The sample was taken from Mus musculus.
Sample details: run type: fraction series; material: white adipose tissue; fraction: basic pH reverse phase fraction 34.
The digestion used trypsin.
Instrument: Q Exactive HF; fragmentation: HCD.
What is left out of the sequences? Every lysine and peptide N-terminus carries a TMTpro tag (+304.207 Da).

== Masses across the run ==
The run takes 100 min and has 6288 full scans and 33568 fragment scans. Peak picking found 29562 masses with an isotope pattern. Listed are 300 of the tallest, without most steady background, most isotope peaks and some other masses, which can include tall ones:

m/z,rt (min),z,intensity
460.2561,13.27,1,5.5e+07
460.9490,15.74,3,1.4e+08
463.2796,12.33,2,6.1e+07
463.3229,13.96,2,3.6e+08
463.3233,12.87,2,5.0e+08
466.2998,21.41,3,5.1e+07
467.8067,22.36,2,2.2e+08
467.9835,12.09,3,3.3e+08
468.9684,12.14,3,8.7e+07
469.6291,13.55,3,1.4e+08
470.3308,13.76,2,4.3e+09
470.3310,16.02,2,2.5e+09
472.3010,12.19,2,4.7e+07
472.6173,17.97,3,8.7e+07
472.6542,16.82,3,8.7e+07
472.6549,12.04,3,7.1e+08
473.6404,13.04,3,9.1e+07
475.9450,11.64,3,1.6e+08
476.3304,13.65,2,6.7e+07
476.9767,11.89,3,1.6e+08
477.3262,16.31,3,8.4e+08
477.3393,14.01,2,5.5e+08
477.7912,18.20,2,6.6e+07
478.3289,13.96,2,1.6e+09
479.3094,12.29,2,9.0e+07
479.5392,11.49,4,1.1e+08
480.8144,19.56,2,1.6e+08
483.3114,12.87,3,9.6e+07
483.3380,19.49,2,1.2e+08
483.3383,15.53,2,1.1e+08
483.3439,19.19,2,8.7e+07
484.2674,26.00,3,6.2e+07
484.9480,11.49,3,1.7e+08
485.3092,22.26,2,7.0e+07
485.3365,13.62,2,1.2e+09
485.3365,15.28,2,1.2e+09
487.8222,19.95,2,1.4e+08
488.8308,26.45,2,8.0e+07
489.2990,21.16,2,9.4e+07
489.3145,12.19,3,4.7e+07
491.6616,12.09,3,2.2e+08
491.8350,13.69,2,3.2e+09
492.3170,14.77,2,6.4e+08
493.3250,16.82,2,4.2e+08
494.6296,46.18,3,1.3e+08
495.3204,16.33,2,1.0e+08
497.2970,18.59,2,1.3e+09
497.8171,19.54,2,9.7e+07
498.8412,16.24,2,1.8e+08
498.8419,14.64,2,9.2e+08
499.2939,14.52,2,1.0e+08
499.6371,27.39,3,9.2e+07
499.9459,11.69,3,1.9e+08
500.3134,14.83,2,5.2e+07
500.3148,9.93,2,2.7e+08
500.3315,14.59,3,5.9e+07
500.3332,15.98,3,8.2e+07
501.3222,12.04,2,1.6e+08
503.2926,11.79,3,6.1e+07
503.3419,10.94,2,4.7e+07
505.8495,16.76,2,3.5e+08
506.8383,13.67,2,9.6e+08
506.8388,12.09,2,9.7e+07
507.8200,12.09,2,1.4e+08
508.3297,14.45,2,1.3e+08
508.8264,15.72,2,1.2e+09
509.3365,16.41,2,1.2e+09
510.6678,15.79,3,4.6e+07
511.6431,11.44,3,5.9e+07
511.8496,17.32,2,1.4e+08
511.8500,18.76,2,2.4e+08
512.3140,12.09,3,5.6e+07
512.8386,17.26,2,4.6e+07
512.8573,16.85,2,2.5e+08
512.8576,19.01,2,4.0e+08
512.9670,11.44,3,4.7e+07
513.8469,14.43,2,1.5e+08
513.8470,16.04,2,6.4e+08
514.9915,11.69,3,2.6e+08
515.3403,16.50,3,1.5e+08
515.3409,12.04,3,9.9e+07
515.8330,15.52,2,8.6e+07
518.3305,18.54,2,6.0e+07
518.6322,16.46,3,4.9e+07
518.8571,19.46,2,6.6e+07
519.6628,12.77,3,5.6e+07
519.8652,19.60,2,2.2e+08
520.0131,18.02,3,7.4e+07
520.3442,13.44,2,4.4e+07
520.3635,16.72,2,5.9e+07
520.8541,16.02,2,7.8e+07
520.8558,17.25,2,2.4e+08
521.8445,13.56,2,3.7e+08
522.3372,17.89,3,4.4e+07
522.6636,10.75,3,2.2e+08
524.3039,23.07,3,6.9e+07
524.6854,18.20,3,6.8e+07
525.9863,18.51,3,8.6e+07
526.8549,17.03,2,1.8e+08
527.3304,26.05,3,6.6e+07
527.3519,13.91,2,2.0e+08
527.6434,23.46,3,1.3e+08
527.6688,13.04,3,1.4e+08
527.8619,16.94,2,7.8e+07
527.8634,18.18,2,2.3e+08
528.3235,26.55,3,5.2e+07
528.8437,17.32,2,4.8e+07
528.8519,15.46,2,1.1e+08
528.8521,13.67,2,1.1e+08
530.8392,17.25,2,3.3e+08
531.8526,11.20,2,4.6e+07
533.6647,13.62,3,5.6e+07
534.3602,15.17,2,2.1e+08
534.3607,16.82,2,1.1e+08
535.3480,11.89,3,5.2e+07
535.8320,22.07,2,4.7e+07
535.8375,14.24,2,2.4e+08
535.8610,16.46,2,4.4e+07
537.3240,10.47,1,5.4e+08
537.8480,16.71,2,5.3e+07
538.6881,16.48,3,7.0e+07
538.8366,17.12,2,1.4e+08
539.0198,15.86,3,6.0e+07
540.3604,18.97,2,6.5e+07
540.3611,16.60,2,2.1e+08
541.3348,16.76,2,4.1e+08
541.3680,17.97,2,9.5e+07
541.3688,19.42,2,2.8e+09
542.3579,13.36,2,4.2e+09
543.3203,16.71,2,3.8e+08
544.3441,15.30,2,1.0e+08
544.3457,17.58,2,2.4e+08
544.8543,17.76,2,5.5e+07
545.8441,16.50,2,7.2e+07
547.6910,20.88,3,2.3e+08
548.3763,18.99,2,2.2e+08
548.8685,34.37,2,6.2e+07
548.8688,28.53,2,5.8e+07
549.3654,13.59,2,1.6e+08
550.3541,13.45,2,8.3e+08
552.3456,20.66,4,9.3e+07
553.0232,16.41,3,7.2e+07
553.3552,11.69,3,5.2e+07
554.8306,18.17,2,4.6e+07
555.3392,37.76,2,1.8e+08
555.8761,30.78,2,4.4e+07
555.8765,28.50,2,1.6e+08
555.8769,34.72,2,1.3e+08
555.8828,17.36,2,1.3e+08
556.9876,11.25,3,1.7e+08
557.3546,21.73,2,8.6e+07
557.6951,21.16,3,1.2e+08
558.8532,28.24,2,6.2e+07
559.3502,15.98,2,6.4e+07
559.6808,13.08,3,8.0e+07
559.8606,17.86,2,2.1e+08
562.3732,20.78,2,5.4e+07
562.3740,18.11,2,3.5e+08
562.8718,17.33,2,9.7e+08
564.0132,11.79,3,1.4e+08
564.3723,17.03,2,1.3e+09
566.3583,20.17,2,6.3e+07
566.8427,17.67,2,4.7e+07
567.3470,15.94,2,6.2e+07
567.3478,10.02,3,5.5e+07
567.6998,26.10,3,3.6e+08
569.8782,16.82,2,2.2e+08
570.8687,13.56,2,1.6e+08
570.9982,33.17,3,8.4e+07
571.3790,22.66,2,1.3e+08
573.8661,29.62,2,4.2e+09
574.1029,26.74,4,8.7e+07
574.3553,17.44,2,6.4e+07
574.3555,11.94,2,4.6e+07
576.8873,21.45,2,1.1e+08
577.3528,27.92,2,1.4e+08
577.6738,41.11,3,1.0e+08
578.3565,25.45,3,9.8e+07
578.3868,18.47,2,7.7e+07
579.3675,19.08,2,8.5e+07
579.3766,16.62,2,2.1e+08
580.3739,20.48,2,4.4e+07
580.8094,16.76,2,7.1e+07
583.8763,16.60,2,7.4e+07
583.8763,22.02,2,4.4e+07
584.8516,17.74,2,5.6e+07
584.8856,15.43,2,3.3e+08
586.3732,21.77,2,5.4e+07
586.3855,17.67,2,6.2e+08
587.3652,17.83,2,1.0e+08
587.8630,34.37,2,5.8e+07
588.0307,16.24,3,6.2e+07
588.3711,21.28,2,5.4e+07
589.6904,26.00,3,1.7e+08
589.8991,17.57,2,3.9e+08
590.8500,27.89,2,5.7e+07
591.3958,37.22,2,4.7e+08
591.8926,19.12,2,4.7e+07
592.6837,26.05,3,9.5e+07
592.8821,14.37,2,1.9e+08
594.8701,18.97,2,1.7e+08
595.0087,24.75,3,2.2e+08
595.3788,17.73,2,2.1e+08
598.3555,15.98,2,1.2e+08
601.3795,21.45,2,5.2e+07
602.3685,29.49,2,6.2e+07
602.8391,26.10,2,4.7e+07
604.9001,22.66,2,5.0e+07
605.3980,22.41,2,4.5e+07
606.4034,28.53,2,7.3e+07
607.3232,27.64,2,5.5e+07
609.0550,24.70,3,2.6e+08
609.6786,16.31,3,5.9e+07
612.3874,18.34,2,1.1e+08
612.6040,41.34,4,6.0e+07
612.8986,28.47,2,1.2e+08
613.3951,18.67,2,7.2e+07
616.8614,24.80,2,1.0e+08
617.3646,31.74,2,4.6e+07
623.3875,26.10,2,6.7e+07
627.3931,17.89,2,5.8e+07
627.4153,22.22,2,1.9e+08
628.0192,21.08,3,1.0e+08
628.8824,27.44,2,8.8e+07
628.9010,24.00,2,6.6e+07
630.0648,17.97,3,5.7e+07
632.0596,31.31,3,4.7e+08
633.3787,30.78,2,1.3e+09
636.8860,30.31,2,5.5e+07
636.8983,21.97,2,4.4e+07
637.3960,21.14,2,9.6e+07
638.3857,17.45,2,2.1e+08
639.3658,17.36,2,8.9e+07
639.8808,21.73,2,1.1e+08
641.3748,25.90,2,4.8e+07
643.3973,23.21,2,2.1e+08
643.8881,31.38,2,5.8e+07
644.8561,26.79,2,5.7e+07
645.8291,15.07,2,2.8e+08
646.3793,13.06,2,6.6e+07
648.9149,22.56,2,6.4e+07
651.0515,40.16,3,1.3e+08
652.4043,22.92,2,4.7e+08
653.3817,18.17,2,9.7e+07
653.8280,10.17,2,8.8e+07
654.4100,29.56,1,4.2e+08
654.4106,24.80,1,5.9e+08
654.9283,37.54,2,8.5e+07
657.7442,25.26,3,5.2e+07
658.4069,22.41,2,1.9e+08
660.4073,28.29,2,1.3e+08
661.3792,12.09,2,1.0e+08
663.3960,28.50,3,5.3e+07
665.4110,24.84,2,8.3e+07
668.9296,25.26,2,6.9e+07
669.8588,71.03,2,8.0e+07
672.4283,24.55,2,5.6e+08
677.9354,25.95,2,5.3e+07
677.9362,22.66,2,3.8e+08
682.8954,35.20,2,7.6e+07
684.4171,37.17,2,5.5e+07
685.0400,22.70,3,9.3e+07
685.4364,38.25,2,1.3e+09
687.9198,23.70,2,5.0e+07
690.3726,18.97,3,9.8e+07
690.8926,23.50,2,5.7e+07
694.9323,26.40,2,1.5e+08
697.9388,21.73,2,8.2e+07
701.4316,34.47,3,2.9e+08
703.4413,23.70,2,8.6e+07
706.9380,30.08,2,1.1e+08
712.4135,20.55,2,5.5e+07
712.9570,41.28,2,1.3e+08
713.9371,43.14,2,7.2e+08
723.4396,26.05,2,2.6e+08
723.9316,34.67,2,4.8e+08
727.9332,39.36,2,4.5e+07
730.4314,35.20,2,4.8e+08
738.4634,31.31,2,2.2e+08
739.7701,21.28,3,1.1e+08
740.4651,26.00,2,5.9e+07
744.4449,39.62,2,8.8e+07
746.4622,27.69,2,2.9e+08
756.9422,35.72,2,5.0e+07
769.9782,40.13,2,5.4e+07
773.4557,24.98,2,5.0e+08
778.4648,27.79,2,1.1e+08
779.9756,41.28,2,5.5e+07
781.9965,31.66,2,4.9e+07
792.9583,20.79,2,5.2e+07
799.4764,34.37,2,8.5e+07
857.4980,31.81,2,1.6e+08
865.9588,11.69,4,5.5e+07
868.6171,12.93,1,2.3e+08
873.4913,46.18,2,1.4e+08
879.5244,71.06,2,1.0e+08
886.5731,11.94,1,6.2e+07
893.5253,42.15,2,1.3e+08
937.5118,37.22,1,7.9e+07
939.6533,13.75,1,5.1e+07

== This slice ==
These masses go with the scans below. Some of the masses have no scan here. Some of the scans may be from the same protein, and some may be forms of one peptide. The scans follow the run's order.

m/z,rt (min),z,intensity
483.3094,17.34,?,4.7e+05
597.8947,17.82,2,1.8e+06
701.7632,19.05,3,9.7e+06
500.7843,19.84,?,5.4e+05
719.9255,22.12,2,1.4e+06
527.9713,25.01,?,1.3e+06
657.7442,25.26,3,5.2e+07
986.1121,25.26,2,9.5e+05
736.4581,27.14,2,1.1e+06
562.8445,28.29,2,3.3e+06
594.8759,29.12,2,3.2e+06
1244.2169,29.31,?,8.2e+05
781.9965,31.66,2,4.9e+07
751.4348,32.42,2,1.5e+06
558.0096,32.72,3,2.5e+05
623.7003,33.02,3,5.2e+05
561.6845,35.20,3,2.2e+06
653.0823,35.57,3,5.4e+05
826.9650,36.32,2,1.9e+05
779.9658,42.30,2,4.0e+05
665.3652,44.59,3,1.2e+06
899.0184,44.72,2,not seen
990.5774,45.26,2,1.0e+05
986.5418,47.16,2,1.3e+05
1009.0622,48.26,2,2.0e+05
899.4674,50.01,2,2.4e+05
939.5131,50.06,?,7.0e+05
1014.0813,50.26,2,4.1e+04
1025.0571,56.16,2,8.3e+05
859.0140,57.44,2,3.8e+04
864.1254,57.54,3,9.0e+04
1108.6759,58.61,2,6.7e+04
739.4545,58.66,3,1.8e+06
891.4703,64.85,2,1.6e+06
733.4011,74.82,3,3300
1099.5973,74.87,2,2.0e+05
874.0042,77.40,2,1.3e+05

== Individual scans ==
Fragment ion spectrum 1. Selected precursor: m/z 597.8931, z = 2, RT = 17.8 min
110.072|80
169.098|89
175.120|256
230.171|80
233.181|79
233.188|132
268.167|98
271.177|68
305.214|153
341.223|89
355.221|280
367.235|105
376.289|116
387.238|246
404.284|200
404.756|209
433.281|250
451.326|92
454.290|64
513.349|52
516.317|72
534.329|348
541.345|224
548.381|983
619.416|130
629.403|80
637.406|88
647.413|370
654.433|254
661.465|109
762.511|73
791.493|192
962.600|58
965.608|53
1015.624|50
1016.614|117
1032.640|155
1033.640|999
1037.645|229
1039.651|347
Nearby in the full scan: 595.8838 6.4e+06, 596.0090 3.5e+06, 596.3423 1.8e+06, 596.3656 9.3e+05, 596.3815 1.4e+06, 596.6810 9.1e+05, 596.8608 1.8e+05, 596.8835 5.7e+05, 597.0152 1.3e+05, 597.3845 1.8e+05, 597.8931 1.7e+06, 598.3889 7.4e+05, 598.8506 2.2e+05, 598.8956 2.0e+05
Peak annotations: {"y1": 175.120, "y6": 654.433, "y7": 791.493, "b1": 404.284, "b2": 541.345, "b4^2": 355.221, "b5^2": 404.756, "b6^2": 454.290, "y2-NH3": 271.177, "y6-NH3": 637.406, "a1": 376.289, "a2": 513.349, "int(PAV)": 268.167, "int(PAVV)": 367.235, "immonium H": 110.072, "intact tag": 305.214}
Best candidate: VHPAVVIR [90%]
Source protein: Large ribosomal subunit protein uL14 (Rpl23, P62830)

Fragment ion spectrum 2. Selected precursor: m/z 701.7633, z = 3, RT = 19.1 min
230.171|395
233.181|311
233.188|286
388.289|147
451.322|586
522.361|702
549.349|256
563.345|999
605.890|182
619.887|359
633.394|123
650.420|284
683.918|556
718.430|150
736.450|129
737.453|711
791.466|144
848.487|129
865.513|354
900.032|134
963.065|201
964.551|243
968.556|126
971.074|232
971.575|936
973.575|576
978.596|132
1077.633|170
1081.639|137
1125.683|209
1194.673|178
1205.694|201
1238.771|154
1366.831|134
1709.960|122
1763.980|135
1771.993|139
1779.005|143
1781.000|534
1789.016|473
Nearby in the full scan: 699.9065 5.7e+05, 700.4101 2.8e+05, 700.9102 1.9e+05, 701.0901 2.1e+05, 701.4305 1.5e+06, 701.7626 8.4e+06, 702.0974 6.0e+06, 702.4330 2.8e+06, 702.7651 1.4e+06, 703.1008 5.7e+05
Peak annotations: {"y1": 451.322, "y2": 522.361, "y3": 650.420, "y4": 737.453, "y5": 865.513, "y6": 978.596, "y8": 1194.673, "b5": 1125.683, "b5^2": 563.345, "b6": 1238.771, "b6^2": 619.887, "b7": 1366.831, "b7^2": 683.918, "b9^2": 791.466, "y3-NH3": 633.394, "y5-NH3": 848.487, "b8-H2O^2": 718.430}
Best candidate: AKTSEIQSQAK [99%]
Source protein: Apolipoprotein A-II (Apoa2, P09813)

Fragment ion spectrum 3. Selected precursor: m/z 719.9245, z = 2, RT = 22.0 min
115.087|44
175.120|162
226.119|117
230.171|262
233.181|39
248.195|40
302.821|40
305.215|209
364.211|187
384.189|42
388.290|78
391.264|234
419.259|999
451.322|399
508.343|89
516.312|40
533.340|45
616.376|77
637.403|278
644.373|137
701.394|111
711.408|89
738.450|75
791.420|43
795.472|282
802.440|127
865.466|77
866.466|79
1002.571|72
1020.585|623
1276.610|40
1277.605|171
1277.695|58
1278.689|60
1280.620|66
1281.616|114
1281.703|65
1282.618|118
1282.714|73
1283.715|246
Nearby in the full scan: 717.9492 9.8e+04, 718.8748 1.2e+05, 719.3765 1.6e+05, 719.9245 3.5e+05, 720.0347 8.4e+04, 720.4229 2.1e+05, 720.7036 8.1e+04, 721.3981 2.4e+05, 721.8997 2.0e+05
Peak annotations: {"y1": 451.322, "y2": 637.403, "y3": 738.450, "y4": 795.472, "y6": 1020.585, "b1": 419.259, "b2": 516.312, "b3": 644.373, "b4": 701.394, "b5": 802.440, "y6-H2O": 1002.571, "a1": 391.264, "a3": 616.376, "precursor-NH3^2": 711.408, "int(PQ)": 226.119, "int(PQGT)": 384.189, "intact tag": 305.215}
Best candidate: NPQGTWK [99%]
Source protein: Aldehyde oxidase 1 (Aox1, O54754)

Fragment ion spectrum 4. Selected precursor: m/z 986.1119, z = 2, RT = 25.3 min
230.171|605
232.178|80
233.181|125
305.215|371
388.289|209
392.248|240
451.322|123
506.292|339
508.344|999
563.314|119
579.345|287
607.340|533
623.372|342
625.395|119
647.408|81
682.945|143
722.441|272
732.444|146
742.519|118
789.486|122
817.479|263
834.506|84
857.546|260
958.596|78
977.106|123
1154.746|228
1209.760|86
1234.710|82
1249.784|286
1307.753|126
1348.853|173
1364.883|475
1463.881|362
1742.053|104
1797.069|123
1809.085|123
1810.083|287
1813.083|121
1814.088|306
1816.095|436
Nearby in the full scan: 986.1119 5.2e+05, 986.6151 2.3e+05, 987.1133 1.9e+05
Peak annotations: {"y1": 451.322, "y2": 508.344, "y3": 623.372, "y4": 722.441, "y5": 1154.746, "y7": 1364.883, "y7^2": 682.945, "b1": 392.248, "b2": 506.292, "b3": 607.340, "b5": 817.479, "b6": 1249.784, "b6^2": 625.395, "b7": 1348.853, "b8": 1463.881, "b8^2": 732.444, "a3": 579.345, "a5": 789.486, "precursor-H2O^2": 977.106, "int(KVD)": 647.408, "int(PIKV)": 742.519, "int(PIKVD)": 857.546, "intact tag": 305.215}
Best candidate: SNTPIKVDGK [99%]
Source protein: Glucose-6-phosphate isomerase (Gpi, P06745)

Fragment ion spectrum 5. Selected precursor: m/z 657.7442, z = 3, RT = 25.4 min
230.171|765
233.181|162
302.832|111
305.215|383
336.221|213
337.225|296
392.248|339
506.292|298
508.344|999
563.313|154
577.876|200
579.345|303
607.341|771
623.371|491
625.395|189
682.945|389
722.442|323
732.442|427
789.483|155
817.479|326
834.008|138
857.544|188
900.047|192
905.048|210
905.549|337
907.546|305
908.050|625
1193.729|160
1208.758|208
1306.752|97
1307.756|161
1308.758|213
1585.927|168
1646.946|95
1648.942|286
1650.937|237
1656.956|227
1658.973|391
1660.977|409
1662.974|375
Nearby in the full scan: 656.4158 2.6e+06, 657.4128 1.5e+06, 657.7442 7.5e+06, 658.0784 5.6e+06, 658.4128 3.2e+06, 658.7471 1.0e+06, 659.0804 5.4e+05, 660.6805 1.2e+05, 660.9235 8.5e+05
Same neutral mass as scan 4, in a different charge state and at about the same time. Recurring here: scan 4's b3, b5, b6^2, b8^2, y2, y3, y4 and y7^2.
Peak annotations: {"y2": 508.344, "y3": 623.371, "y4": 722.442, "y5^2": 577.876, "y7^2": 682.945, "b1": 392.248, "b2": 506.292, "b3": 607.341, "b5": 817.479, "b6^2": 625.395, "b8^2": 732.442, "a3": 579.345, "a5": 789.483, "int(PIKVD)": 857.544, "intact tag": 305.215}
Best candidate: SNTPIKVDGK [99%]
Source protein: Glucose-6-phosphate isomerase (Gpi, P06745)

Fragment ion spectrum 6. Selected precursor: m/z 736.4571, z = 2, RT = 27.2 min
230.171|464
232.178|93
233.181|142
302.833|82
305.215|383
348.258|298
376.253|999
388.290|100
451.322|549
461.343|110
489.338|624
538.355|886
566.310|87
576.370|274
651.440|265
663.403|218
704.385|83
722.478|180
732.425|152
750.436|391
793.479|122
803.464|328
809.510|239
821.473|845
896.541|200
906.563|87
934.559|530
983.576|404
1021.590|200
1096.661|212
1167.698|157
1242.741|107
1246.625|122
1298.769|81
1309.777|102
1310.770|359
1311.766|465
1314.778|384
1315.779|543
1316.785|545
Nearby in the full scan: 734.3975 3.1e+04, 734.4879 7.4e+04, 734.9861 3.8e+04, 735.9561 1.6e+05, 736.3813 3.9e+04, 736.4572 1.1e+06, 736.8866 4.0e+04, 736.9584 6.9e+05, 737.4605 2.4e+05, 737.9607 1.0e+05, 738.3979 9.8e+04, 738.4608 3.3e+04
Peak annotations: {"y1": 451.322, "y2": 538.355, "y3": 651.440, "y4": 722.478, "y5": 809.510, "y6": 896.541, "y7": 983.576, "y8": 1096.661, "b1": 376.253, "b2": 489.338, "b3": 576.370, "b4": 663.403, "b5": 750.436, "b6": 821.473, "b7": 934.559, "b8": 1021.590, "b5-H2O": 732.425, "b6-H2O": 803.464, "a1": 348.258, "a2": 461.343, "a6": 793.479, "a7": 906.563, "intact tag": 305.215}
Best candidate: AISSSAISK [99%]
Source protein: Cleavage and polyadenylation specificity factor subunit 7 (Cpsf7, Q8BTV2)

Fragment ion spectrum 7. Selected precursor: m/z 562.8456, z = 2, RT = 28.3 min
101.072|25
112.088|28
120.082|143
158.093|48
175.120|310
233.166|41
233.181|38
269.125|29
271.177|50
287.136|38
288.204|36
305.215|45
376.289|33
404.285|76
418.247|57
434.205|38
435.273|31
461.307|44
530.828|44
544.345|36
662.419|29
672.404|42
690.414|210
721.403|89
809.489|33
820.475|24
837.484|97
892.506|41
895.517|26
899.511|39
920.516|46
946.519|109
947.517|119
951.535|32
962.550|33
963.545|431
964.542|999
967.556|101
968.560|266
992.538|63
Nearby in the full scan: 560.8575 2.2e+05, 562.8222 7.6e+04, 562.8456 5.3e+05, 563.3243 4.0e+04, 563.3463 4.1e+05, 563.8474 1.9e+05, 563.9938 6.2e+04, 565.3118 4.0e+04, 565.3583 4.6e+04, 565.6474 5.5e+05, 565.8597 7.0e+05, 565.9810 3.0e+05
Peak annotations: {"y1": 175.120, "y2": 288.204, "y3": 435.273, "y6": 721.403, "b1": 404.285, "b2": 461.307, "b4": 690.414, "b5": 837.484, "y1-NH3": 158.093, "y2-NH3": 271.177, "y3-NH3": 418.247, "b3-H2O": 544.345, "b4-H2O": 672.404, "a1": 376.289, "a4": 662.419, "a5": 809.489, "int(GTQ-H2O)": 269.125, "int(GTQ)": 287.136, "int(GTQF)": 434.205, "immonium Q": 101.072, "immonium R-NH3": 112.088, "immonium F": 120.082, "intact tag": 305.215}
Best candidate: VGTQFIR [98%]
Source protein: Broad substrate specificity ATP-binding cassette transporter ABCG2 (Abcg2, Q7TMS5)

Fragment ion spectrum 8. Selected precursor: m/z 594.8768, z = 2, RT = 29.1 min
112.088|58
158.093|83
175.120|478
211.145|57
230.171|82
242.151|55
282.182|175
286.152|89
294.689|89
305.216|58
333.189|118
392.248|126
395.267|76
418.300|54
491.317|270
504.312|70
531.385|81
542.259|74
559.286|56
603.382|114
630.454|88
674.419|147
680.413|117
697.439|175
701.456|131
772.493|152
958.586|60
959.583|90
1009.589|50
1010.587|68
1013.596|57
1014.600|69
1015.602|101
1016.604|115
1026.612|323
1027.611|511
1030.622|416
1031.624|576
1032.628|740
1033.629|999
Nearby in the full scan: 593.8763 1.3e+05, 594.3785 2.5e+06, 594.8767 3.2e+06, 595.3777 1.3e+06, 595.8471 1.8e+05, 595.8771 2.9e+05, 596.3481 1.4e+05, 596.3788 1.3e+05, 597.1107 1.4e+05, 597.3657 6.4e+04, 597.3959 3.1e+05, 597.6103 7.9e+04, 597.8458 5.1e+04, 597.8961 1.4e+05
Peak annotations: {"y1": 175.120, "b3": 504.312, "b4": 603.382, "b5": 674.419, "y1-NH3": 158.093, "immonium R-NH3": 112.088, "intact tag": 305.216}
Best candidate: GAAVALNIR [85%] or SVPLALQR via the M+1 peak [10%]
Another sequence also explains some of the peaks.
Source protein: UDP-glucuronosyltransferase 2B17 (Ugt2b17, P17717)

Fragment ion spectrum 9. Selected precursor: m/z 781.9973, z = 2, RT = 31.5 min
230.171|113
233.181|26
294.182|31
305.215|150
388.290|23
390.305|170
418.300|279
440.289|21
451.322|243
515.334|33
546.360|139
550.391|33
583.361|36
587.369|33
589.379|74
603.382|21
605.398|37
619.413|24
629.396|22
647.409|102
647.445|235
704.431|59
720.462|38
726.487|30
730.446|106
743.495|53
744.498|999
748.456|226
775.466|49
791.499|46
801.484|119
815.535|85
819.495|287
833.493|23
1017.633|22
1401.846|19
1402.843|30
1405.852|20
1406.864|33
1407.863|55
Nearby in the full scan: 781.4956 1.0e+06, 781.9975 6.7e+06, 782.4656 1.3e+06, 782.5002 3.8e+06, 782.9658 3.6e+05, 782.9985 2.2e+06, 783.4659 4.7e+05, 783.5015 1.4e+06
Peak annotations: {"y1": 451.322, "y2": 550.391, "y3": 647.445, "y4": 744.498, "y5": 815.535, "y7": 1017.633, "b1": 418.300, "b2": 546.360, "b3": 647.409, "b4": 748.456, "b5": 819.495, "y4-H2O": 726.487, "b3-H2O": 629.396, "b4-H2O": 730.446, "b5-H2O": 801.484, "a1": 390.305, "a3": 619.413, "a4": 720.462, "a5": 791.499, "int(PPV)": 294.182, "intact tag": 305.215}
Best candidate: IQTTAPPVK [99%]
Source protein: NADPH--cytochrome P450 reductase (Por, P37040)

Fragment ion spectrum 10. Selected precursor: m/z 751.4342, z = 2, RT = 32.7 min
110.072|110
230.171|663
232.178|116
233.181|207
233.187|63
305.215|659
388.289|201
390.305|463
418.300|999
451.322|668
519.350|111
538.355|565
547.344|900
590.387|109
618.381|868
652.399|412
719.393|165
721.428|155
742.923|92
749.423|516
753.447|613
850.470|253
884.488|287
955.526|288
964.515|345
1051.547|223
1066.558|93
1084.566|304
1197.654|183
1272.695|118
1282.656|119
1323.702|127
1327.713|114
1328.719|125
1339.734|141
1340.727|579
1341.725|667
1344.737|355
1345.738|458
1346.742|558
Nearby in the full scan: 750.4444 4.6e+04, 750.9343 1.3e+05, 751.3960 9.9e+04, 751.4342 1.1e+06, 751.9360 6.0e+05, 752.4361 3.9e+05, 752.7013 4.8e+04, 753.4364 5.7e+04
Peak annotations: {"y1": 451.322, "y2": 538.355, "y3": 652.399, "y4": 753.447, "y5": 884.488, "y6": 955.526, "y7": 1084.566, "b1": 418.300, "b2": 547.344, "b3": 618.381, "b4": 749.423, "b5": 850.470, "b6": 964.515, "b7": 1051.547, "y7-H2O": 1066.558, "a1": 390.305, "a2": 519.350, "a3": 590.387, "a4": 721.428, "precursor-NH3^2": 742.923, "intact tag": 305.215}
Best candidate: LEAMTNSK [99%]
Source protein: Vinculin (Vcl, Q64727)

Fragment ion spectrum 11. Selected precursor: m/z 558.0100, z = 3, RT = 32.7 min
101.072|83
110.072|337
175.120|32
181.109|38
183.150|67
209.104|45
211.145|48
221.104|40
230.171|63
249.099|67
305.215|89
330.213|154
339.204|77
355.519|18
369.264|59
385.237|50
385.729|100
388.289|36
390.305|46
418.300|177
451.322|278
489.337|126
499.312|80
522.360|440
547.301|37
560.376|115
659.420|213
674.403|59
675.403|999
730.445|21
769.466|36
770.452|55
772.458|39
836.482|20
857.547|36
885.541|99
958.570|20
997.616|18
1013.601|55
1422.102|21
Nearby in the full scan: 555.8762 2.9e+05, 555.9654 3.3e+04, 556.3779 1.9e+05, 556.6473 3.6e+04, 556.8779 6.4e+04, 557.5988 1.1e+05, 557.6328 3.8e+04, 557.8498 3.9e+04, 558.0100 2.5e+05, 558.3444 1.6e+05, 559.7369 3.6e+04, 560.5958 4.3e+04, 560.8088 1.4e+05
Peak annotations: {"y1": 451.322, "y2": 522.360, "y3": 659.420, "y3^2": 330.213, "y6": 997.616, "y6^2": 499.312, "b1": 418.300, "b2": 489.337, "b3": 560.376, "b4": 675.403, "b5": 772.458, "b6": 885.541, "b7": 1013.601, "y4-H2O": 769.466, "y4-NH3": 770.452, "y4-NH3^2": 385.729, "a1": 390.305, "a6": 857.547, "int(HA-CO)": 181.109, "int(PL-CO)": 183.150, "int(HA)": 209.104, "int(PL)": 211.145, "int(PLQ)": 339.204, "int(PLQHA)": 547.301, "immonium Q": 101.072, "immonium H": 110.072, "intact tag": 305.215}
Best candidate: LAADPLQHAK [99%]
Source protein: Nesprin-2 (Syne2, Q6ZWQ0)

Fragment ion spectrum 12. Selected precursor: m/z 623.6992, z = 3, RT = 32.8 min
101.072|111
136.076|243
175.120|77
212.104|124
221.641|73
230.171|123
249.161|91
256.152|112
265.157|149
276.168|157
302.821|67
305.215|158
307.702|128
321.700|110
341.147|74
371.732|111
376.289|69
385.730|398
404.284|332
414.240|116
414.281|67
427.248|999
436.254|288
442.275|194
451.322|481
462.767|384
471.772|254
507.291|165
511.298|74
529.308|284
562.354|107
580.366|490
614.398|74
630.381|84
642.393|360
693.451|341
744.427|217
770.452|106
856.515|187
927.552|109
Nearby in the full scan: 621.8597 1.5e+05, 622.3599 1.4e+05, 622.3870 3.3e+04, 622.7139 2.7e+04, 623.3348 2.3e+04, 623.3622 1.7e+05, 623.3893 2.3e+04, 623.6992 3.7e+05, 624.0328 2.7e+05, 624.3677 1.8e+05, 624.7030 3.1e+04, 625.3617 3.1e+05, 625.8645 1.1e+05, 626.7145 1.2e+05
Peak annotations: {"y1": 451.322, "y2": 580.366, "y3": 693.451, "y4": 856.515, "y5": 927.552, "b1": 442.275, "b1^2": 221.641, "b2": 529.308, "b2^2": 265.157, "b3": 642.393, "b3^2": 321.700, "b4": 770.452, "b4^2": 385.730, "b5^2": 436.254, "b6^2": 471.772, "b7^2": 507.291, "y2-H2O": 562.354, "b2-H2O": 511.298, "b2-H2O^2": 256.152, "b5-H2O^2": 427.248, "b6-H2O^2": 462.767, "a1": 414.281, "a3": 614.398, "immonium Q": 101.072, "immonium Y": 136.076, "intact tag": 305.215}
Best candidate: HSLQTAAYLEK [99%]
Source protein: Nesprin-2 (Syne2, Q6ZWQ0)

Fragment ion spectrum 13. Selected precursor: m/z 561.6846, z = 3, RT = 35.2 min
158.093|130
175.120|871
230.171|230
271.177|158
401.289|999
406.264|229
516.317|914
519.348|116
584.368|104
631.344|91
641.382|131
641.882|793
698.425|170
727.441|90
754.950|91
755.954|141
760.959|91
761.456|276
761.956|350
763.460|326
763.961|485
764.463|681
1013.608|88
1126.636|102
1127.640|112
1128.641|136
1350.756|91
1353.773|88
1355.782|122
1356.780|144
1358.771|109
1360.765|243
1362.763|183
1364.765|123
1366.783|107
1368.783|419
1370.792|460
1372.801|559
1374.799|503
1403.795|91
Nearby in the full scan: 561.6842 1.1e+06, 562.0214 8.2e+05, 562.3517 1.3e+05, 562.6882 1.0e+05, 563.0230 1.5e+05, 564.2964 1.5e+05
Peak annotations: {"y1": 175.120, "y3": 401.289, "y4": 516.317, "y5": 631.344, "b1": 406.264, "b2": 519.348, "b5^2": 584.368, "b6^2": 641.882, "b7^2": 698.425, "y1-NH3": 158.093, "y2-NH3": 271.177}
Best candidate: TLTKDDIIR [99%]
Source protein: Insulin-degrading enzyme (Ide, Q9JHR7)

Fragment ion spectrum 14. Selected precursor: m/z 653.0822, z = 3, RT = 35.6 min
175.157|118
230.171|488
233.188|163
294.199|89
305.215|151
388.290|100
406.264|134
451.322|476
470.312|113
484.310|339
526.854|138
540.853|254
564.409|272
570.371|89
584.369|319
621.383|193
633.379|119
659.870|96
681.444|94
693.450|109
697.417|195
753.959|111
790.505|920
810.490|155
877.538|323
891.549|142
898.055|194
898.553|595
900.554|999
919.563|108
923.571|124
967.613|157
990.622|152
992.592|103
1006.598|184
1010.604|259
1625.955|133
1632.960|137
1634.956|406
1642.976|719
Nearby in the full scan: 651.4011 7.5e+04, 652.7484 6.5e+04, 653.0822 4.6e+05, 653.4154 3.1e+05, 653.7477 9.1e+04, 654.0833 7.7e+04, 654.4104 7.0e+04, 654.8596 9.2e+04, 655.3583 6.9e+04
Peak annotations: {"y1": 451.322, "y2": 564.409, "y3": 693.450, "y4": 790.505, "y5": 877.538, "y6": 990.622, "b1": 406.264, "b3": 967.613, "b3^2": 484.310, "b4^2": 540.853, "b5^2": 584.369, "b7^2": 697.417, "b8^2": 753.959, "intact tag": 305.215}
Best candidate: TKELSPELK [99%]
Source protein: Neutrophil gelatinase-associated lipocalin (Lcn2, P11672)

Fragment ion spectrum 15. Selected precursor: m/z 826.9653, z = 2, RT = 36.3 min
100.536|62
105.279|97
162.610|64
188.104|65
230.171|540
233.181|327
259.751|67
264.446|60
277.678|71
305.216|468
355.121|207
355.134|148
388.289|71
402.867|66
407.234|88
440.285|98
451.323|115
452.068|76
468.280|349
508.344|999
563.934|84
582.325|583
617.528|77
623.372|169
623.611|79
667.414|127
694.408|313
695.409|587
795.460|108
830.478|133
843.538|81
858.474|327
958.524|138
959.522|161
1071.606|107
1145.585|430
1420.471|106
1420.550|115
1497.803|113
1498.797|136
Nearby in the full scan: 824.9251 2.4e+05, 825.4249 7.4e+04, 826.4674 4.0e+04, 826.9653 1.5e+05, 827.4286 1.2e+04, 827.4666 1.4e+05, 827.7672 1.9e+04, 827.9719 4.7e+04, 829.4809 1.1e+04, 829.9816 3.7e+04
Peak annotations: {"y1": 451.323, "y2": 508.344, "y3": 623.372, "y4": 694.408, "y5": 795.460, "y6": 958.524, "y7": 1071.606, "b1": 468.280, "b2": 582.325, "b3": 695.409, "b4": 858.474, "b5": 959.522, "b7": 1145.585, "a1": 440.285, "a3": 667.414, "a4": 830.478, "intact tag": 305.216}
Best candidate: YNLYTADGK [99%]
Source protein: Activating signal cointegrator 1 complex subunit 1 (Ascc1, Q9D8Z1)

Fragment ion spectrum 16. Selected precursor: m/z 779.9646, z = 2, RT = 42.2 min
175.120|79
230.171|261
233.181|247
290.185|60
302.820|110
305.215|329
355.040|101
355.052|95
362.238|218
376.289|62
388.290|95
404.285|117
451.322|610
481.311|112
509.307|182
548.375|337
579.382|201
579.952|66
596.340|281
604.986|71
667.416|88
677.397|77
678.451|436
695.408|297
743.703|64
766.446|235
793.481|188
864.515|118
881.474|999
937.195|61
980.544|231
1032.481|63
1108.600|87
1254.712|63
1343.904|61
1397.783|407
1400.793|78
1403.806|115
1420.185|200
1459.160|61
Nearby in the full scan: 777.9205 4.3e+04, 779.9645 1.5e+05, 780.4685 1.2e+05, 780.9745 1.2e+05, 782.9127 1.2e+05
Peak annotations: {"y1": 451.322, "y2": 579.382, "y3": 678.451, "y4": 793.481, "y5": 864.515, "b1": 362.238, "b2": 509.307, "b3": 596.340, "b4": 695.408, "b5": 766.446, "b6": 881.474, "b7": 980.544, "b8": 1108.600, "b4-H2O": 677.397, "a2": 481.311, "a4": 667.416, "intact tag": 305.215}
Best candidate: GFSVADVQK [99%]
Source protein: Slit homolog 3 protein (Slit3, Q9WVB4)

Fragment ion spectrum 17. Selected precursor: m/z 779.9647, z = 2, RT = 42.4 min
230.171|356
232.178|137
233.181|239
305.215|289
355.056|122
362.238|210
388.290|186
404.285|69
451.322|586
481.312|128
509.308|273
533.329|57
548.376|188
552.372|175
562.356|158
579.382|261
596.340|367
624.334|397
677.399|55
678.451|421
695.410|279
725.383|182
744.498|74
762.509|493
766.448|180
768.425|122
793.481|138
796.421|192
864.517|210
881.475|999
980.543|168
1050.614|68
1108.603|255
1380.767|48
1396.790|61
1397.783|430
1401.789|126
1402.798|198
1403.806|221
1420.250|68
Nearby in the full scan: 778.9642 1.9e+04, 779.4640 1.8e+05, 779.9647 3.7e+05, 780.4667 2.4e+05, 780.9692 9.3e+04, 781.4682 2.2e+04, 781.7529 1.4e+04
The same precursor as scan 16 and at about the same time. Recurring here: that scan's b6, b7, b8, y1, y2, y3, y4 and y5.
Peak annotations: {"y1": 451.322, "y2": 579.382, "y3": 678.451, "y4": 793.481, "y5": 864.517, "y7": 1050.614, "b1": 362.238, "b2": 509.308, "b3": 596.340, "b4": 695.410, "b5": 766.448, "b6": 881.475, "b7": 980.543, "b8": 1108.603, "y2-NH3": 562.356, "b4-H2O": 677.399, "a2": 481.312, "intact tag": 305.215}
Best candidate: GFSVADVQK [99%]
Source protein: Slit homolog 3 protein (Slit3, Q9WVB4)
Probably co-isolated: GFDTAPLTK [z=2] - y2 552.372, b3 624.334, b4 725.383, y4 762.509, b5 796.421

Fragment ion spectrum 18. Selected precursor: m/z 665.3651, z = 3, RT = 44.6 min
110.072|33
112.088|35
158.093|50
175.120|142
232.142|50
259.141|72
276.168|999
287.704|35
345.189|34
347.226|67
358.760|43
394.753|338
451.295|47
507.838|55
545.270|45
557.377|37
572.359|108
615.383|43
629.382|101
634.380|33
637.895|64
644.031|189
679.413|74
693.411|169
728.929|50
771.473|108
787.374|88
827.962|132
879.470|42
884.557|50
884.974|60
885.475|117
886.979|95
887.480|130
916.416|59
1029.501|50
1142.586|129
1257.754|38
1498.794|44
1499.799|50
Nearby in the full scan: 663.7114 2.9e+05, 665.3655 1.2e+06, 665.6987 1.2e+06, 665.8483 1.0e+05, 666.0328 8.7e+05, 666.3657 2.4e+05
Peak annotations: {"y1": 175.120, "y2": 276.168, "b2^2": 287.704, "b4^2": 394.753, "b5^2": 451.295, "b6^2": 507.838, "b7^2": 572.359, "b8": 1257.754, "b8^2": 629.382, "b9^2": 693.411, "b10^2": 728.929, "y1-NH3": 158.093, "y2-NH3": 259.141, "y5-CH4SO": 545.270, "y7-CH4SO": 787.374, "y8-CH4SO": 916.416, "y9-CH4SO": 1029.501, "y10-CH4SO": 1142.586, "b2-NH3": 557.377, "b4-NH3": 771.473, "b5-NH3": 884.557, "precursor-CH4SO^3": 644.031, "immonium R-NH3": 112.088}
Best candidate: IRVDILENQAM(ox)DTR [99%]
Source protein: Glutathione S-transferase Mu 2 (Gstm2, P15626)

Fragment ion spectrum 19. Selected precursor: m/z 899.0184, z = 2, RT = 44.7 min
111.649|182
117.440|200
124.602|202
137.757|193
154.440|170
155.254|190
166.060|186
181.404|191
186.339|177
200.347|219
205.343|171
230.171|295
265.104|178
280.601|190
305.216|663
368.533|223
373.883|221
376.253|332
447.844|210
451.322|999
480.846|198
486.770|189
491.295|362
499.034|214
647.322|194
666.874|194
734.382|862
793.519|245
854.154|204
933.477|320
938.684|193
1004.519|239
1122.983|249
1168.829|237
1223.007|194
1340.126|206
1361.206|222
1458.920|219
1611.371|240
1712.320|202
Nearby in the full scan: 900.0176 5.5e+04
Peak annotations: {"y1": 451.322, "y4": 793.519, "b1": 491.295, "b3": 734.382, "b5": 933.477, "b6": 1004.519, "intact tag": 305.216}
Best candidate: WQDAQATLQK [65%] or anything else [35%]
Source protein: Sorting nexin-1 (Snx1, Q9WV80), if the peptide is right

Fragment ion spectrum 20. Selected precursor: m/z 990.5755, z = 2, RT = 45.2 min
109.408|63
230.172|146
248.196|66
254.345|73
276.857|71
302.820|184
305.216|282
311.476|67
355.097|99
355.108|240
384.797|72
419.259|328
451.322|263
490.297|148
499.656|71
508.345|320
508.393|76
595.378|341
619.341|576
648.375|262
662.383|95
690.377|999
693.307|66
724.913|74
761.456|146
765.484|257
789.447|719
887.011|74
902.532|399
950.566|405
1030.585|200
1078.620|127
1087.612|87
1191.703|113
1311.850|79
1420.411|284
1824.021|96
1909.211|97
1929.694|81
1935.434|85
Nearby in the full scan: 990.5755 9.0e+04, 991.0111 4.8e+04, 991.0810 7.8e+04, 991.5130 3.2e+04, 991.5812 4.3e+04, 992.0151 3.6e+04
Peak annotations: {"y1": 451.322, "y2": 508.345, "y3": 595.378, "y5": 765.484, "y7": 950.566, "y8": 1078.620, "y9": 1191.703, "b1": 419.259, "b2": 490.297, "b3": 619.341, "b4": 690.377, "b5": 789.447, "b6": 902.532, "b7": 1030.585, "b8": 1087.612, "a4": 662.383, "a5": 761.456, "intact tag": 305.216}
Best candidate: NAEAVLQGQGLSGK [99%]
Source protein: Protein flightless-1 homolog (Flii, Q9JJ28)

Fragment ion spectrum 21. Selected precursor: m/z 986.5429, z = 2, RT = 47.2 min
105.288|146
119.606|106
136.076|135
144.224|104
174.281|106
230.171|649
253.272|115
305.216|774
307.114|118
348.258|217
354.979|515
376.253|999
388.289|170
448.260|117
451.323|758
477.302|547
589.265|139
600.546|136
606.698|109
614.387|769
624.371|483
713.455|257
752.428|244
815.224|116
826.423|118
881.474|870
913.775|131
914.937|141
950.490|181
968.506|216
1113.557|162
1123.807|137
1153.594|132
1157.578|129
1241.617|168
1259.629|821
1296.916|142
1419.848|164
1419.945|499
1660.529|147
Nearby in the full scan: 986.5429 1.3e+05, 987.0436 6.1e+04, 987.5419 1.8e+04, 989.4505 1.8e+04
Peak annotations: {"y1": 451.323, "y2": 614.387, "y3": 713.455, "b1": 376.253, "b2": 477.302, "b3": 624.371, "b4": 752.428, "b5": 881.474, "b6": 968.506, "b8": 1259.629, "b6-H2O": 950.490, "b7-H2O": 1113.557, "b8-H2O": 1241.617, "a1": 348.258, "immonium Y": 136.076, "intact tag": 305.216}
Best candidate: ATFQESYQVYK [99%]
Source protein: Arginyl-tRNA--protein transferase 1 (Ate1, Q9Z2A5)

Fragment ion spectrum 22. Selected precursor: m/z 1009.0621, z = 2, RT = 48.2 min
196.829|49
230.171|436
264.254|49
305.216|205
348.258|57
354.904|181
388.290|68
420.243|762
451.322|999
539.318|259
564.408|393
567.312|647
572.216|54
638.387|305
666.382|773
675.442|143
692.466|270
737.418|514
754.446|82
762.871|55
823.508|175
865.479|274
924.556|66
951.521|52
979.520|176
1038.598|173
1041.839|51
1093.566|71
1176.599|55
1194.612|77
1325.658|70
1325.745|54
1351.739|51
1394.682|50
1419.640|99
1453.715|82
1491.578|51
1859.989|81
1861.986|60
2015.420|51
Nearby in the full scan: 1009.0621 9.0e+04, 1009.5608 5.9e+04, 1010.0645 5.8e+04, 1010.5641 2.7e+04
Peak annotations: {"y1": 451.322, "y2": 564.408, "y3": 692.466, "y4": 823.508, "y5": 924.556, "y6": 1038.598, "y9": 1351.739, "b1": 420.243, "b2": 567.312, "b3": 666.382, "b4": 737.418, "b5": 865.479, "b6": 979.520, "b7": 1093.566, "b8": 1194.612, "b9": 1325.658, "b10": 1453.715, "y3-NH3": 675.442, "b8-H2O": 1176.599, "a2": 539.318, "a3": 638.387, "a6": 951.521, "intact tag": 305.216}
Best candidate: DFVAQNNTMQIK [99%]
Source protein: Protein VAC14 homolog (Vac14, Q80WQ2)

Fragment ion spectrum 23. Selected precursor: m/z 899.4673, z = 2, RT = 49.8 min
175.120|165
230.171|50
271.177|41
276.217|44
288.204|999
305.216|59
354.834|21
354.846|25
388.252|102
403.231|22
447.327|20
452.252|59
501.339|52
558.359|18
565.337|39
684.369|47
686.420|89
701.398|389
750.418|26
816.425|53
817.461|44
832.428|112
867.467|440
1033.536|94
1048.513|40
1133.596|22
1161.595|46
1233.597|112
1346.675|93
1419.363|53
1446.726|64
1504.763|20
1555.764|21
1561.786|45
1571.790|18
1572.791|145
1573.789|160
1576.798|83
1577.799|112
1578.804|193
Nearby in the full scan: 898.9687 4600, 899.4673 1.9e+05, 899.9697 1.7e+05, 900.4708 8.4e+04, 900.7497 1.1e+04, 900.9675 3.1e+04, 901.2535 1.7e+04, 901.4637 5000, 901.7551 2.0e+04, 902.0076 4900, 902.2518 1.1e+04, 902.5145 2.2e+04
Peak annotations: {"y1": 175.120, "y2": 288.204, "y3": 403.231, "y6": 701.398, "y7": 816.425, "y9": 1048.513, "y11": 1233.597, "y12": 1346.675, "b1": 452.252, "b2": 565.337, "b4": 750.418, "y2-NH3": 271.177, "y6-NH3": 684.369, "b2-CH4SO": 501.339, "b3-CH4SO": 558.359, "b4-CH4SO": 686.420, "b5-CH4SO": 817.461, "b7-CH4SO": 1033.536, "b8-CH4SO": 1161.595, "b11-CH4SO": 1446.726, "precursor-CH4SO^2": 867.467, "intact tag": 305.216}
Best candidate: M(ox)LGQMTDQVADLR [99%]
Source protein: Vinculin (Vcl, Q64727)

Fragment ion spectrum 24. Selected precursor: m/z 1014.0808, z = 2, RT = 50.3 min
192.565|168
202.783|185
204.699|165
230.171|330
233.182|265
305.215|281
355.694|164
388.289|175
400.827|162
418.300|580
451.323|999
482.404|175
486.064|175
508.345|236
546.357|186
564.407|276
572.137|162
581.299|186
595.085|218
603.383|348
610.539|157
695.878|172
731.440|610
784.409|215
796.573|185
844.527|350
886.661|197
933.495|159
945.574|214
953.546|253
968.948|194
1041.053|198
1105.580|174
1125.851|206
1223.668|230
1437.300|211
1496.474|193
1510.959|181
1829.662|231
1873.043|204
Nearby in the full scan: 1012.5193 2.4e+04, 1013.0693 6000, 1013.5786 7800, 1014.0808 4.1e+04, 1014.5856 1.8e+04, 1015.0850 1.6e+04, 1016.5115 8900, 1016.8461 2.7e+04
Peak annotations: {"y1": 451.323, "y2": 564.407, "y6": 953.546, "b1": 418.300, "b2": 546.357, "b3": 603.383, "b4": 731.440, "b5": 844.527, "b6": 945.574, "intact tag": 305.215}
Best candidate: LQGQITEGSNMIK [99%]
Source protein: Histone acetyltransferase KAT7 (Kat7, Q5SVQ0)

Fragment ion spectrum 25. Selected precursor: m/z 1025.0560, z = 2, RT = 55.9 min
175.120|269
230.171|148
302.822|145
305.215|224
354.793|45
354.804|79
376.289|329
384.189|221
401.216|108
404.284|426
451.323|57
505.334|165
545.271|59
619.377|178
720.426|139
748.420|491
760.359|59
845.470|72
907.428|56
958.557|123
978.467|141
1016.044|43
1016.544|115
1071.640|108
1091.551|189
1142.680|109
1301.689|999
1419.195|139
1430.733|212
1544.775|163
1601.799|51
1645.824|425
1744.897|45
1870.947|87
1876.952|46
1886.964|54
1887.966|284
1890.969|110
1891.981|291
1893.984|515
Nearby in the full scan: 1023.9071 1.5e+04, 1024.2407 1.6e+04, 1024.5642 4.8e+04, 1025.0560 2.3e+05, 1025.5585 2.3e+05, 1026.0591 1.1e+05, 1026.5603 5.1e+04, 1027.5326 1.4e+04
Peak annotations: {"y1": 175.120, "y3": 401.216, "y5": 545.271, "y7": 760.359, "y8": 907.428, "y9": 978.467, "y10": 1091.551, "y12": 1301.689, "y13": 1430.733, "y14": 1544.775, "y15": 1645.824, "b1": 404.284, "b2": 505.334, "b3": 619.377, "b4": 748.420, "b5": 845.470, "b6": 958.557, "b7": 1071.640, "b8": 1142.680, "y3-NH3": 384.189, "a1": 376.289, "a4": 720.426, "precursor-H2O^2": 1016.044, "precursor-NH3^2": 1016.544, "intact tag": 305.215}
Best candidate: VTNEPILAFSQGSPER [99%]
Source protein: Delta-1-pyrroline-5-carboxylate dehydrogenase, mitochondrial (Aldh4a1, Q8CHT0)

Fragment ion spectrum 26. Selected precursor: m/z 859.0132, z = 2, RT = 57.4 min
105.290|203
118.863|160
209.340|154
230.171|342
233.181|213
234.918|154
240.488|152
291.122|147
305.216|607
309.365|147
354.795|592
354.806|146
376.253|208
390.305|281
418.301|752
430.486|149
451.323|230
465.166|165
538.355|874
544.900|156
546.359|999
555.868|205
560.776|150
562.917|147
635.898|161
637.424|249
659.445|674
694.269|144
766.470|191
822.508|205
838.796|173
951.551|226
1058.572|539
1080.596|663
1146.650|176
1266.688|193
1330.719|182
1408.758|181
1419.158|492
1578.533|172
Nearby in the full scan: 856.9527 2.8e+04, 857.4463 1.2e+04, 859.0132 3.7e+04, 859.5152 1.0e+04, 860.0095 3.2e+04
Peak annotations: {"y1": 451.323, "y2": 538.355, "y3": 637.424, "y4": 766.470, "y6": 1058.572, "b1": 418.301, "b2": 546.359, "b3": 659.445, "b4": 822.508, "b5": 951.551, "b6": 1080.596, "b8": 1266.688, "a1": 390.305, "intact tag": 305.216}
Best candidate: LQLYEEVSK [99%]
Source protein: N-alpha-acetyltransferase 16, NatA auxiliary subunit (Naa16, Q9DBB4)

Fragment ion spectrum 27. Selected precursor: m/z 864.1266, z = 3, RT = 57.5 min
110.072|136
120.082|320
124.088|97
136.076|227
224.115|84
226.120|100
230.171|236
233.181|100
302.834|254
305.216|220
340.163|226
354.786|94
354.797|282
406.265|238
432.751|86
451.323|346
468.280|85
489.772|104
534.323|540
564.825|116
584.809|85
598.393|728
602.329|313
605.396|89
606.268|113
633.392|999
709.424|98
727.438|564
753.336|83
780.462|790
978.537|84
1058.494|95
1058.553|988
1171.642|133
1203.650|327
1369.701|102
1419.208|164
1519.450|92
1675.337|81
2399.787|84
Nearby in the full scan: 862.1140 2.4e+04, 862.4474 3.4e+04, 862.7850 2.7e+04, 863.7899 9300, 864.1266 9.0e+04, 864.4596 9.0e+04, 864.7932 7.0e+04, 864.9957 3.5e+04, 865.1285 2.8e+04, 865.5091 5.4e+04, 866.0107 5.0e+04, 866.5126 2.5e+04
Peak annotations: {"y1": 451.323, "y2": 598.393, "y3": 727.438, "y4^2": 432.751, "y5": 978.537, "y5^2": 489.772, "y7": 1203.650, "y7^2": 602.329, "b1": 406.265, "b2": 534.323, "b3": 633.392, "b4": 780.462, "b6": 1058.553, "b7": 1171.642, "y3-H2O": 709.424, "b9-H2O": 1369.701, "a3": 605.396, "int(PQ)": 226.120, "int(PQN)": 340.163, "int(PQNHE)": 606.268, "int(PQNHEF)": 753.336, "immonium H": 110.072, "immonium F": 120.082, "immonium Y": 136.076, "intact tag": 305.216}
Best candidate: TQVFYDISEPQNHEFK [99%]
Source protein: Protein FAM151B (Fam151b, D3YUE4)

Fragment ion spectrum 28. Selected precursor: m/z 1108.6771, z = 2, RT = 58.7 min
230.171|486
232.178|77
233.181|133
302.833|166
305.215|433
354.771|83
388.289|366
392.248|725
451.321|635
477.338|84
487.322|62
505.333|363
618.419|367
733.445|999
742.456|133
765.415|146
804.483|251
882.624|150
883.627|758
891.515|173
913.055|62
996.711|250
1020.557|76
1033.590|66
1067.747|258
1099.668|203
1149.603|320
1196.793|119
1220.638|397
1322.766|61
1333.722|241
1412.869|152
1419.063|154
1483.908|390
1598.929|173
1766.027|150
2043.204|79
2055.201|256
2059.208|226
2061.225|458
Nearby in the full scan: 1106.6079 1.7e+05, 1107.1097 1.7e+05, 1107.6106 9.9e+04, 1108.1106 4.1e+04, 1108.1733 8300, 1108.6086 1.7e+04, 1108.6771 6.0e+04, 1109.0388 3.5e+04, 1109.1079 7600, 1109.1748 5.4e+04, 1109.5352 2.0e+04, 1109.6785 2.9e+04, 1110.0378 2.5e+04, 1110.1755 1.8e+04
Peak annotations: {"y1": 451.321, "y2": 883.627, "y3": 996.711, "y4": 1067.747, "y5": 1196.793, "y7": 1412.869, "y8": 1483.908, "y8^2": 742.456, "y9": 1598.929, "y11^2": 913.055, "b1": 392.248, "b2": 505.333, "b3": 618.419, "b4": 733.445, "b5": 804.483, "b6": 891.515, "b7": 1020.557, "b8": 1149.603, "b9": 1220.638, "b10": 1333.722, "b11": 1766.027, "b2-H2O": 487.322, "a2": 477.338, "precursor-H2O^2": 1099.668, "intact tag": 305.215}
Best candidate: SLLDASEEAIKK [99%]
Source protein: Vinculin (Vcl, Q64727)

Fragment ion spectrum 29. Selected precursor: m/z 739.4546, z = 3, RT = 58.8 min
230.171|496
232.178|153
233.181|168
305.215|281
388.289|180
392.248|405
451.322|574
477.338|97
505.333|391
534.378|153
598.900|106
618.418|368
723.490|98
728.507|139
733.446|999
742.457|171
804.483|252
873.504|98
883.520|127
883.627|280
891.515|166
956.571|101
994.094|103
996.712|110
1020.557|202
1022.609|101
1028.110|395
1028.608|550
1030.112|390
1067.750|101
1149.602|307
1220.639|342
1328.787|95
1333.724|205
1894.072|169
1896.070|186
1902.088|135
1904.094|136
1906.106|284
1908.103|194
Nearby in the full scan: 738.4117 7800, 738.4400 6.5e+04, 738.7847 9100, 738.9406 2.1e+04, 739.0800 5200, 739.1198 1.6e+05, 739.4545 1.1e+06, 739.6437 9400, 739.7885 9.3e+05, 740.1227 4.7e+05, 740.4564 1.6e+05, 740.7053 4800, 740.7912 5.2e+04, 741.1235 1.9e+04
Same neutral mass as scan 28, in a different charge state and at about the same time. Shared peaks include scan 28's b8, b9, b10, y1, y2, y3, y4 and y8^2.
Peak annotations: {"y1": 451.322, "y2": 883.627, "y3": 996.712, "y4": 1067.750, "y4^2": 534.378, "y5^2": 598.900, "y8^2": 742.457, "b1": 392.248, "b2": 505.333, "b3": 618.418, "b4": 733.446, "b5": 804.483, "b6": 891.515, "b7": 1020.557, "b8": 1149.602, "b9": 1220.639, "b10": 1333.724, "b11^2": 883.520, "b6-H2O": 873.504, "a2": 477.338, "intact tag": 305.215}
Best candidate: SLLDASEEAIKK [99%]
Source protein: Vinculin (Vcl, Q64727)

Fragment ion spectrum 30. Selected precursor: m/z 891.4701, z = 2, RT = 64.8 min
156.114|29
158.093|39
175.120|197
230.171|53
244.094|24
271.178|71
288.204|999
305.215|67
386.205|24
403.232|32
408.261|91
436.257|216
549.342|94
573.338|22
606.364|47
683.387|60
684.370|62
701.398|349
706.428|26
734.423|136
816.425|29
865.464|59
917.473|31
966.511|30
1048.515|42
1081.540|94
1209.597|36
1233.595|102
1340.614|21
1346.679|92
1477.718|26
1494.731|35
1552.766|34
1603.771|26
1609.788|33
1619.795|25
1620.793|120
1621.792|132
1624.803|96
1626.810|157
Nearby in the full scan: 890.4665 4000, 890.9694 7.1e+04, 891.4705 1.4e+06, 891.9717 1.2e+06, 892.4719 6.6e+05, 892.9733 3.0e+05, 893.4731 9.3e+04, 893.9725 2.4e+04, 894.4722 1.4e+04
Against scan 23, this peptide measures about 15.99 Da lighter. Recurring here: that scan's y1, y2, y3, y6, y7, y9, y11 and y12. Shifted by that mass: scan 23's b1 to 436.257, b2 to 549.342, b4 to 734.423.
Peak annotations: {"y1": 175.120, "y2": 288.204, "y3": 403.232, "y5": 573.338, "y6": 701.398, "y7": 816.425, "y8": 917.473, "y9": 1048.515, "y11": 1233.595, "y12": 1346.679, "b1": 436.257, "b2": 549.342, "b3": 606.364, "b4": 734.423, "b5": 865.464, "b6": 966.511, "b7": 1081.540, "b8": 1209.597, "b11": 1494.731, "y1-NH3": 158.093, "y2-NH3": 271.178, "y3-NH3": 386.205, "y6-H2O": 683.387, "y6-NH3": 684.370, "b11-NH3": 1477.718, "a1": 408.261, "a4": 706.428, "int(DQ)": 244.094, "intact tag": 305.215}
Best candidate: MLGQMTDQVADLR [99%]
Source protein: Vinculin (Vcl, Q64727)

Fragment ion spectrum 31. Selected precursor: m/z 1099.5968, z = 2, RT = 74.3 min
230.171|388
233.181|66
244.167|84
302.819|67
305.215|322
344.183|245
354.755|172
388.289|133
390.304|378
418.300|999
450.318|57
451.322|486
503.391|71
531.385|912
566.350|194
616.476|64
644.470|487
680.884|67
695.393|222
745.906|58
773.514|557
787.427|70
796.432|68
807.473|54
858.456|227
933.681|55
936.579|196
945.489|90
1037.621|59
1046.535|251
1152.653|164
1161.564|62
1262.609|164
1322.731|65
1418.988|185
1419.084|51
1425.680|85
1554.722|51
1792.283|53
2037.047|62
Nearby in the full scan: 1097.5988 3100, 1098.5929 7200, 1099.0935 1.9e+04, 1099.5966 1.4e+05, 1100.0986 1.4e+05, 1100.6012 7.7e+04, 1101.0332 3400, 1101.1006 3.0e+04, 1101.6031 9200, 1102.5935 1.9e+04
Peak annotations: {"y1": 451.322, "y2": 566.350, "y3": 695.393, "y4": 858.456, "y5": 945.489, "y6": 1046.535, "y7": 1161.564, "y8": 1262.609, "y9": 1425.680, "y10": 1554.722, "b1": 418.300, "b2": 531.385, "b3": 644.470, "b4": 773.514, "b5": 936.579, "b6": 1037.621, "b7": 1152.653, "b9-H2O": 1322.731, "a1": 390.304, "a2": 503.391, "a3": 616.476, "intact tag": 305.215}
Best candidate: LLLEYTDTSYEDK [99%]
Source protein: Glutathione S-transferase Mu 2 (Gstm2, P15626)

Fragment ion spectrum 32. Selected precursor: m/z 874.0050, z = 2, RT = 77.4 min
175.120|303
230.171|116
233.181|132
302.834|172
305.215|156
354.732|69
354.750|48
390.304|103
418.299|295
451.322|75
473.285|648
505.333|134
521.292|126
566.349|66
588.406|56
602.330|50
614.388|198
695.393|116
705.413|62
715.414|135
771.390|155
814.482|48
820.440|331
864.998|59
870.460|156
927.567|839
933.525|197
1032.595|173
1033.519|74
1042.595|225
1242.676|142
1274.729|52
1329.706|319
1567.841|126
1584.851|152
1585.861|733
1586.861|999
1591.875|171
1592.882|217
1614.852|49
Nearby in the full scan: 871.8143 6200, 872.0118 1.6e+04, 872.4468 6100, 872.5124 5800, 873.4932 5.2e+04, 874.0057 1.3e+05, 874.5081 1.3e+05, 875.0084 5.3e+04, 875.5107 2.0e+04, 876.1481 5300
Peak annotations: {"y1": 175.120, "y5": 473.285, "y6": 602.330, "y7": 715.414, "y8": 814.482, "y9": 927.567, "y10": 1042.595, "y12": 1242.676, "y13": 1329.706, "b1": 418.299, "b2": 505.333, "b4": 705.413, "b5": 820.440, "b6": 933.525, "b7": 1032.595, "b9": 1274.729, "a1": 390.304, "precursor-H2O^2": 864.998, "intact tag": 305.215}
Best candidate: LSAEDLVLEGAGLR [99%]
Source protein: Laminin subunit gamma-1 (Lamc1, P02468)

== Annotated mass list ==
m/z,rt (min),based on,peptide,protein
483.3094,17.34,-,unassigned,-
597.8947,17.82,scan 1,VHPAVVIR,Rpl23
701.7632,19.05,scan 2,AKTSEIQSQAK,Apoa2
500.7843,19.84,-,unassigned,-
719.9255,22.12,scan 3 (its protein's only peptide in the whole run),NPQGTWK,Aox1 (rests on one peptide)
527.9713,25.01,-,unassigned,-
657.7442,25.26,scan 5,SNTPIKVDGK,Gpi
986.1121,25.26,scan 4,SNTPIKVDGK,Gpi
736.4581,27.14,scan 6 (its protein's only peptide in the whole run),AISSSAISK,Cpsf7 (rests on one peptide)
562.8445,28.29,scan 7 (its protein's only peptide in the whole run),VGTQFIR,Abcg2 (rests on one peptide)
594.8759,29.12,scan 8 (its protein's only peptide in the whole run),GAAVALNIR,Ugt2b17 (rests on one peptide)
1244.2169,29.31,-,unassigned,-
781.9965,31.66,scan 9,IQTTAPPVK,Por
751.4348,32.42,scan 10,LEAMTNSK,Vcl
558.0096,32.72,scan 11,LAADPLQHAK,Syne2
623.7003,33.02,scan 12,HSLQTAAYLEK,Syne2
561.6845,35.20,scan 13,TLTKDDIIR,Ide
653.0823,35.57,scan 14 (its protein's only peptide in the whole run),TKELSPELK,Lcn2 (rests on one peptide)
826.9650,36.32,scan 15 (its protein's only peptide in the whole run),YNLYTADGK,Ascc1 (rests on one peptide)
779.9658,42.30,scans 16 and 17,GFSVADVQK,Slit3
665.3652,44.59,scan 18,IRVDILENQAM(ox)DTR,Gstm2
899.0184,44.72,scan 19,WQDAQATLQK (uncertain),"Snx1, if the peptide is right"
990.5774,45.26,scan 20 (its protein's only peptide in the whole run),NAEAVLQGQGLSGK,Flii (rests on one peptide)
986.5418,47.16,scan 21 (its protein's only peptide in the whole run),ATFQESYQVYK,Ate1 (rests on one peptide)
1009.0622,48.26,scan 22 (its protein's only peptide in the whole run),DFVAQNNTMQIK,Vac14 (rests on one peptide)
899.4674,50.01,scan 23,M(ox)LGQMTDQVADLR,Vcl
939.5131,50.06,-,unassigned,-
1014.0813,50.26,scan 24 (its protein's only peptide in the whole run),LQGQITEGSNMIK,Kat7 (rests on one peptide)
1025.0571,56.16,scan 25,VTNEPILAFSQGSPER,Aldh4a1
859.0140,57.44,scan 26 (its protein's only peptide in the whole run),LQLYEEVSK,Naa16 (rests on one peptide)
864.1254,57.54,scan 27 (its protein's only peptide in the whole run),TQVFYDISEPQNHEFK,Fam151b (rests on one peptide)
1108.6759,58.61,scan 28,SLLDASEEAIKK,Vcl
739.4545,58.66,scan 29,SLLDASEEAIKK,Vcl
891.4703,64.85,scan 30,MLGQMTDQVADLR,Vcl
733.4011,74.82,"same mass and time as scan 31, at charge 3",LLLEYTDTSYEDK,Gstm2
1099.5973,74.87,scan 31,LLLEYTDTSYEDK,Gstm2
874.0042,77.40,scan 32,LSAEDLVLEGAGLR,Lamc1

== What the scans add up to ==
- Scans 10, 23, 28, 29 and 30: 3 peptides of Vinculin (Vcl, Q64727). These scans cover residues 327-339, 374-381 and 721-732 of its 1066 residues.
- Scans 11 and 12: 2 peptides of Nesprin-2 (Syne2, Q6ZWQ0). These scans cover residues 4744-4753 and 5459-5469 of its 6874 residues.
- Scans 18 and 31: 2 peptides of Glutathione S-transferase Mu 2 (Gstm2, P15626). These scans cover residues 19-31 and 95-108 of its 218 residues.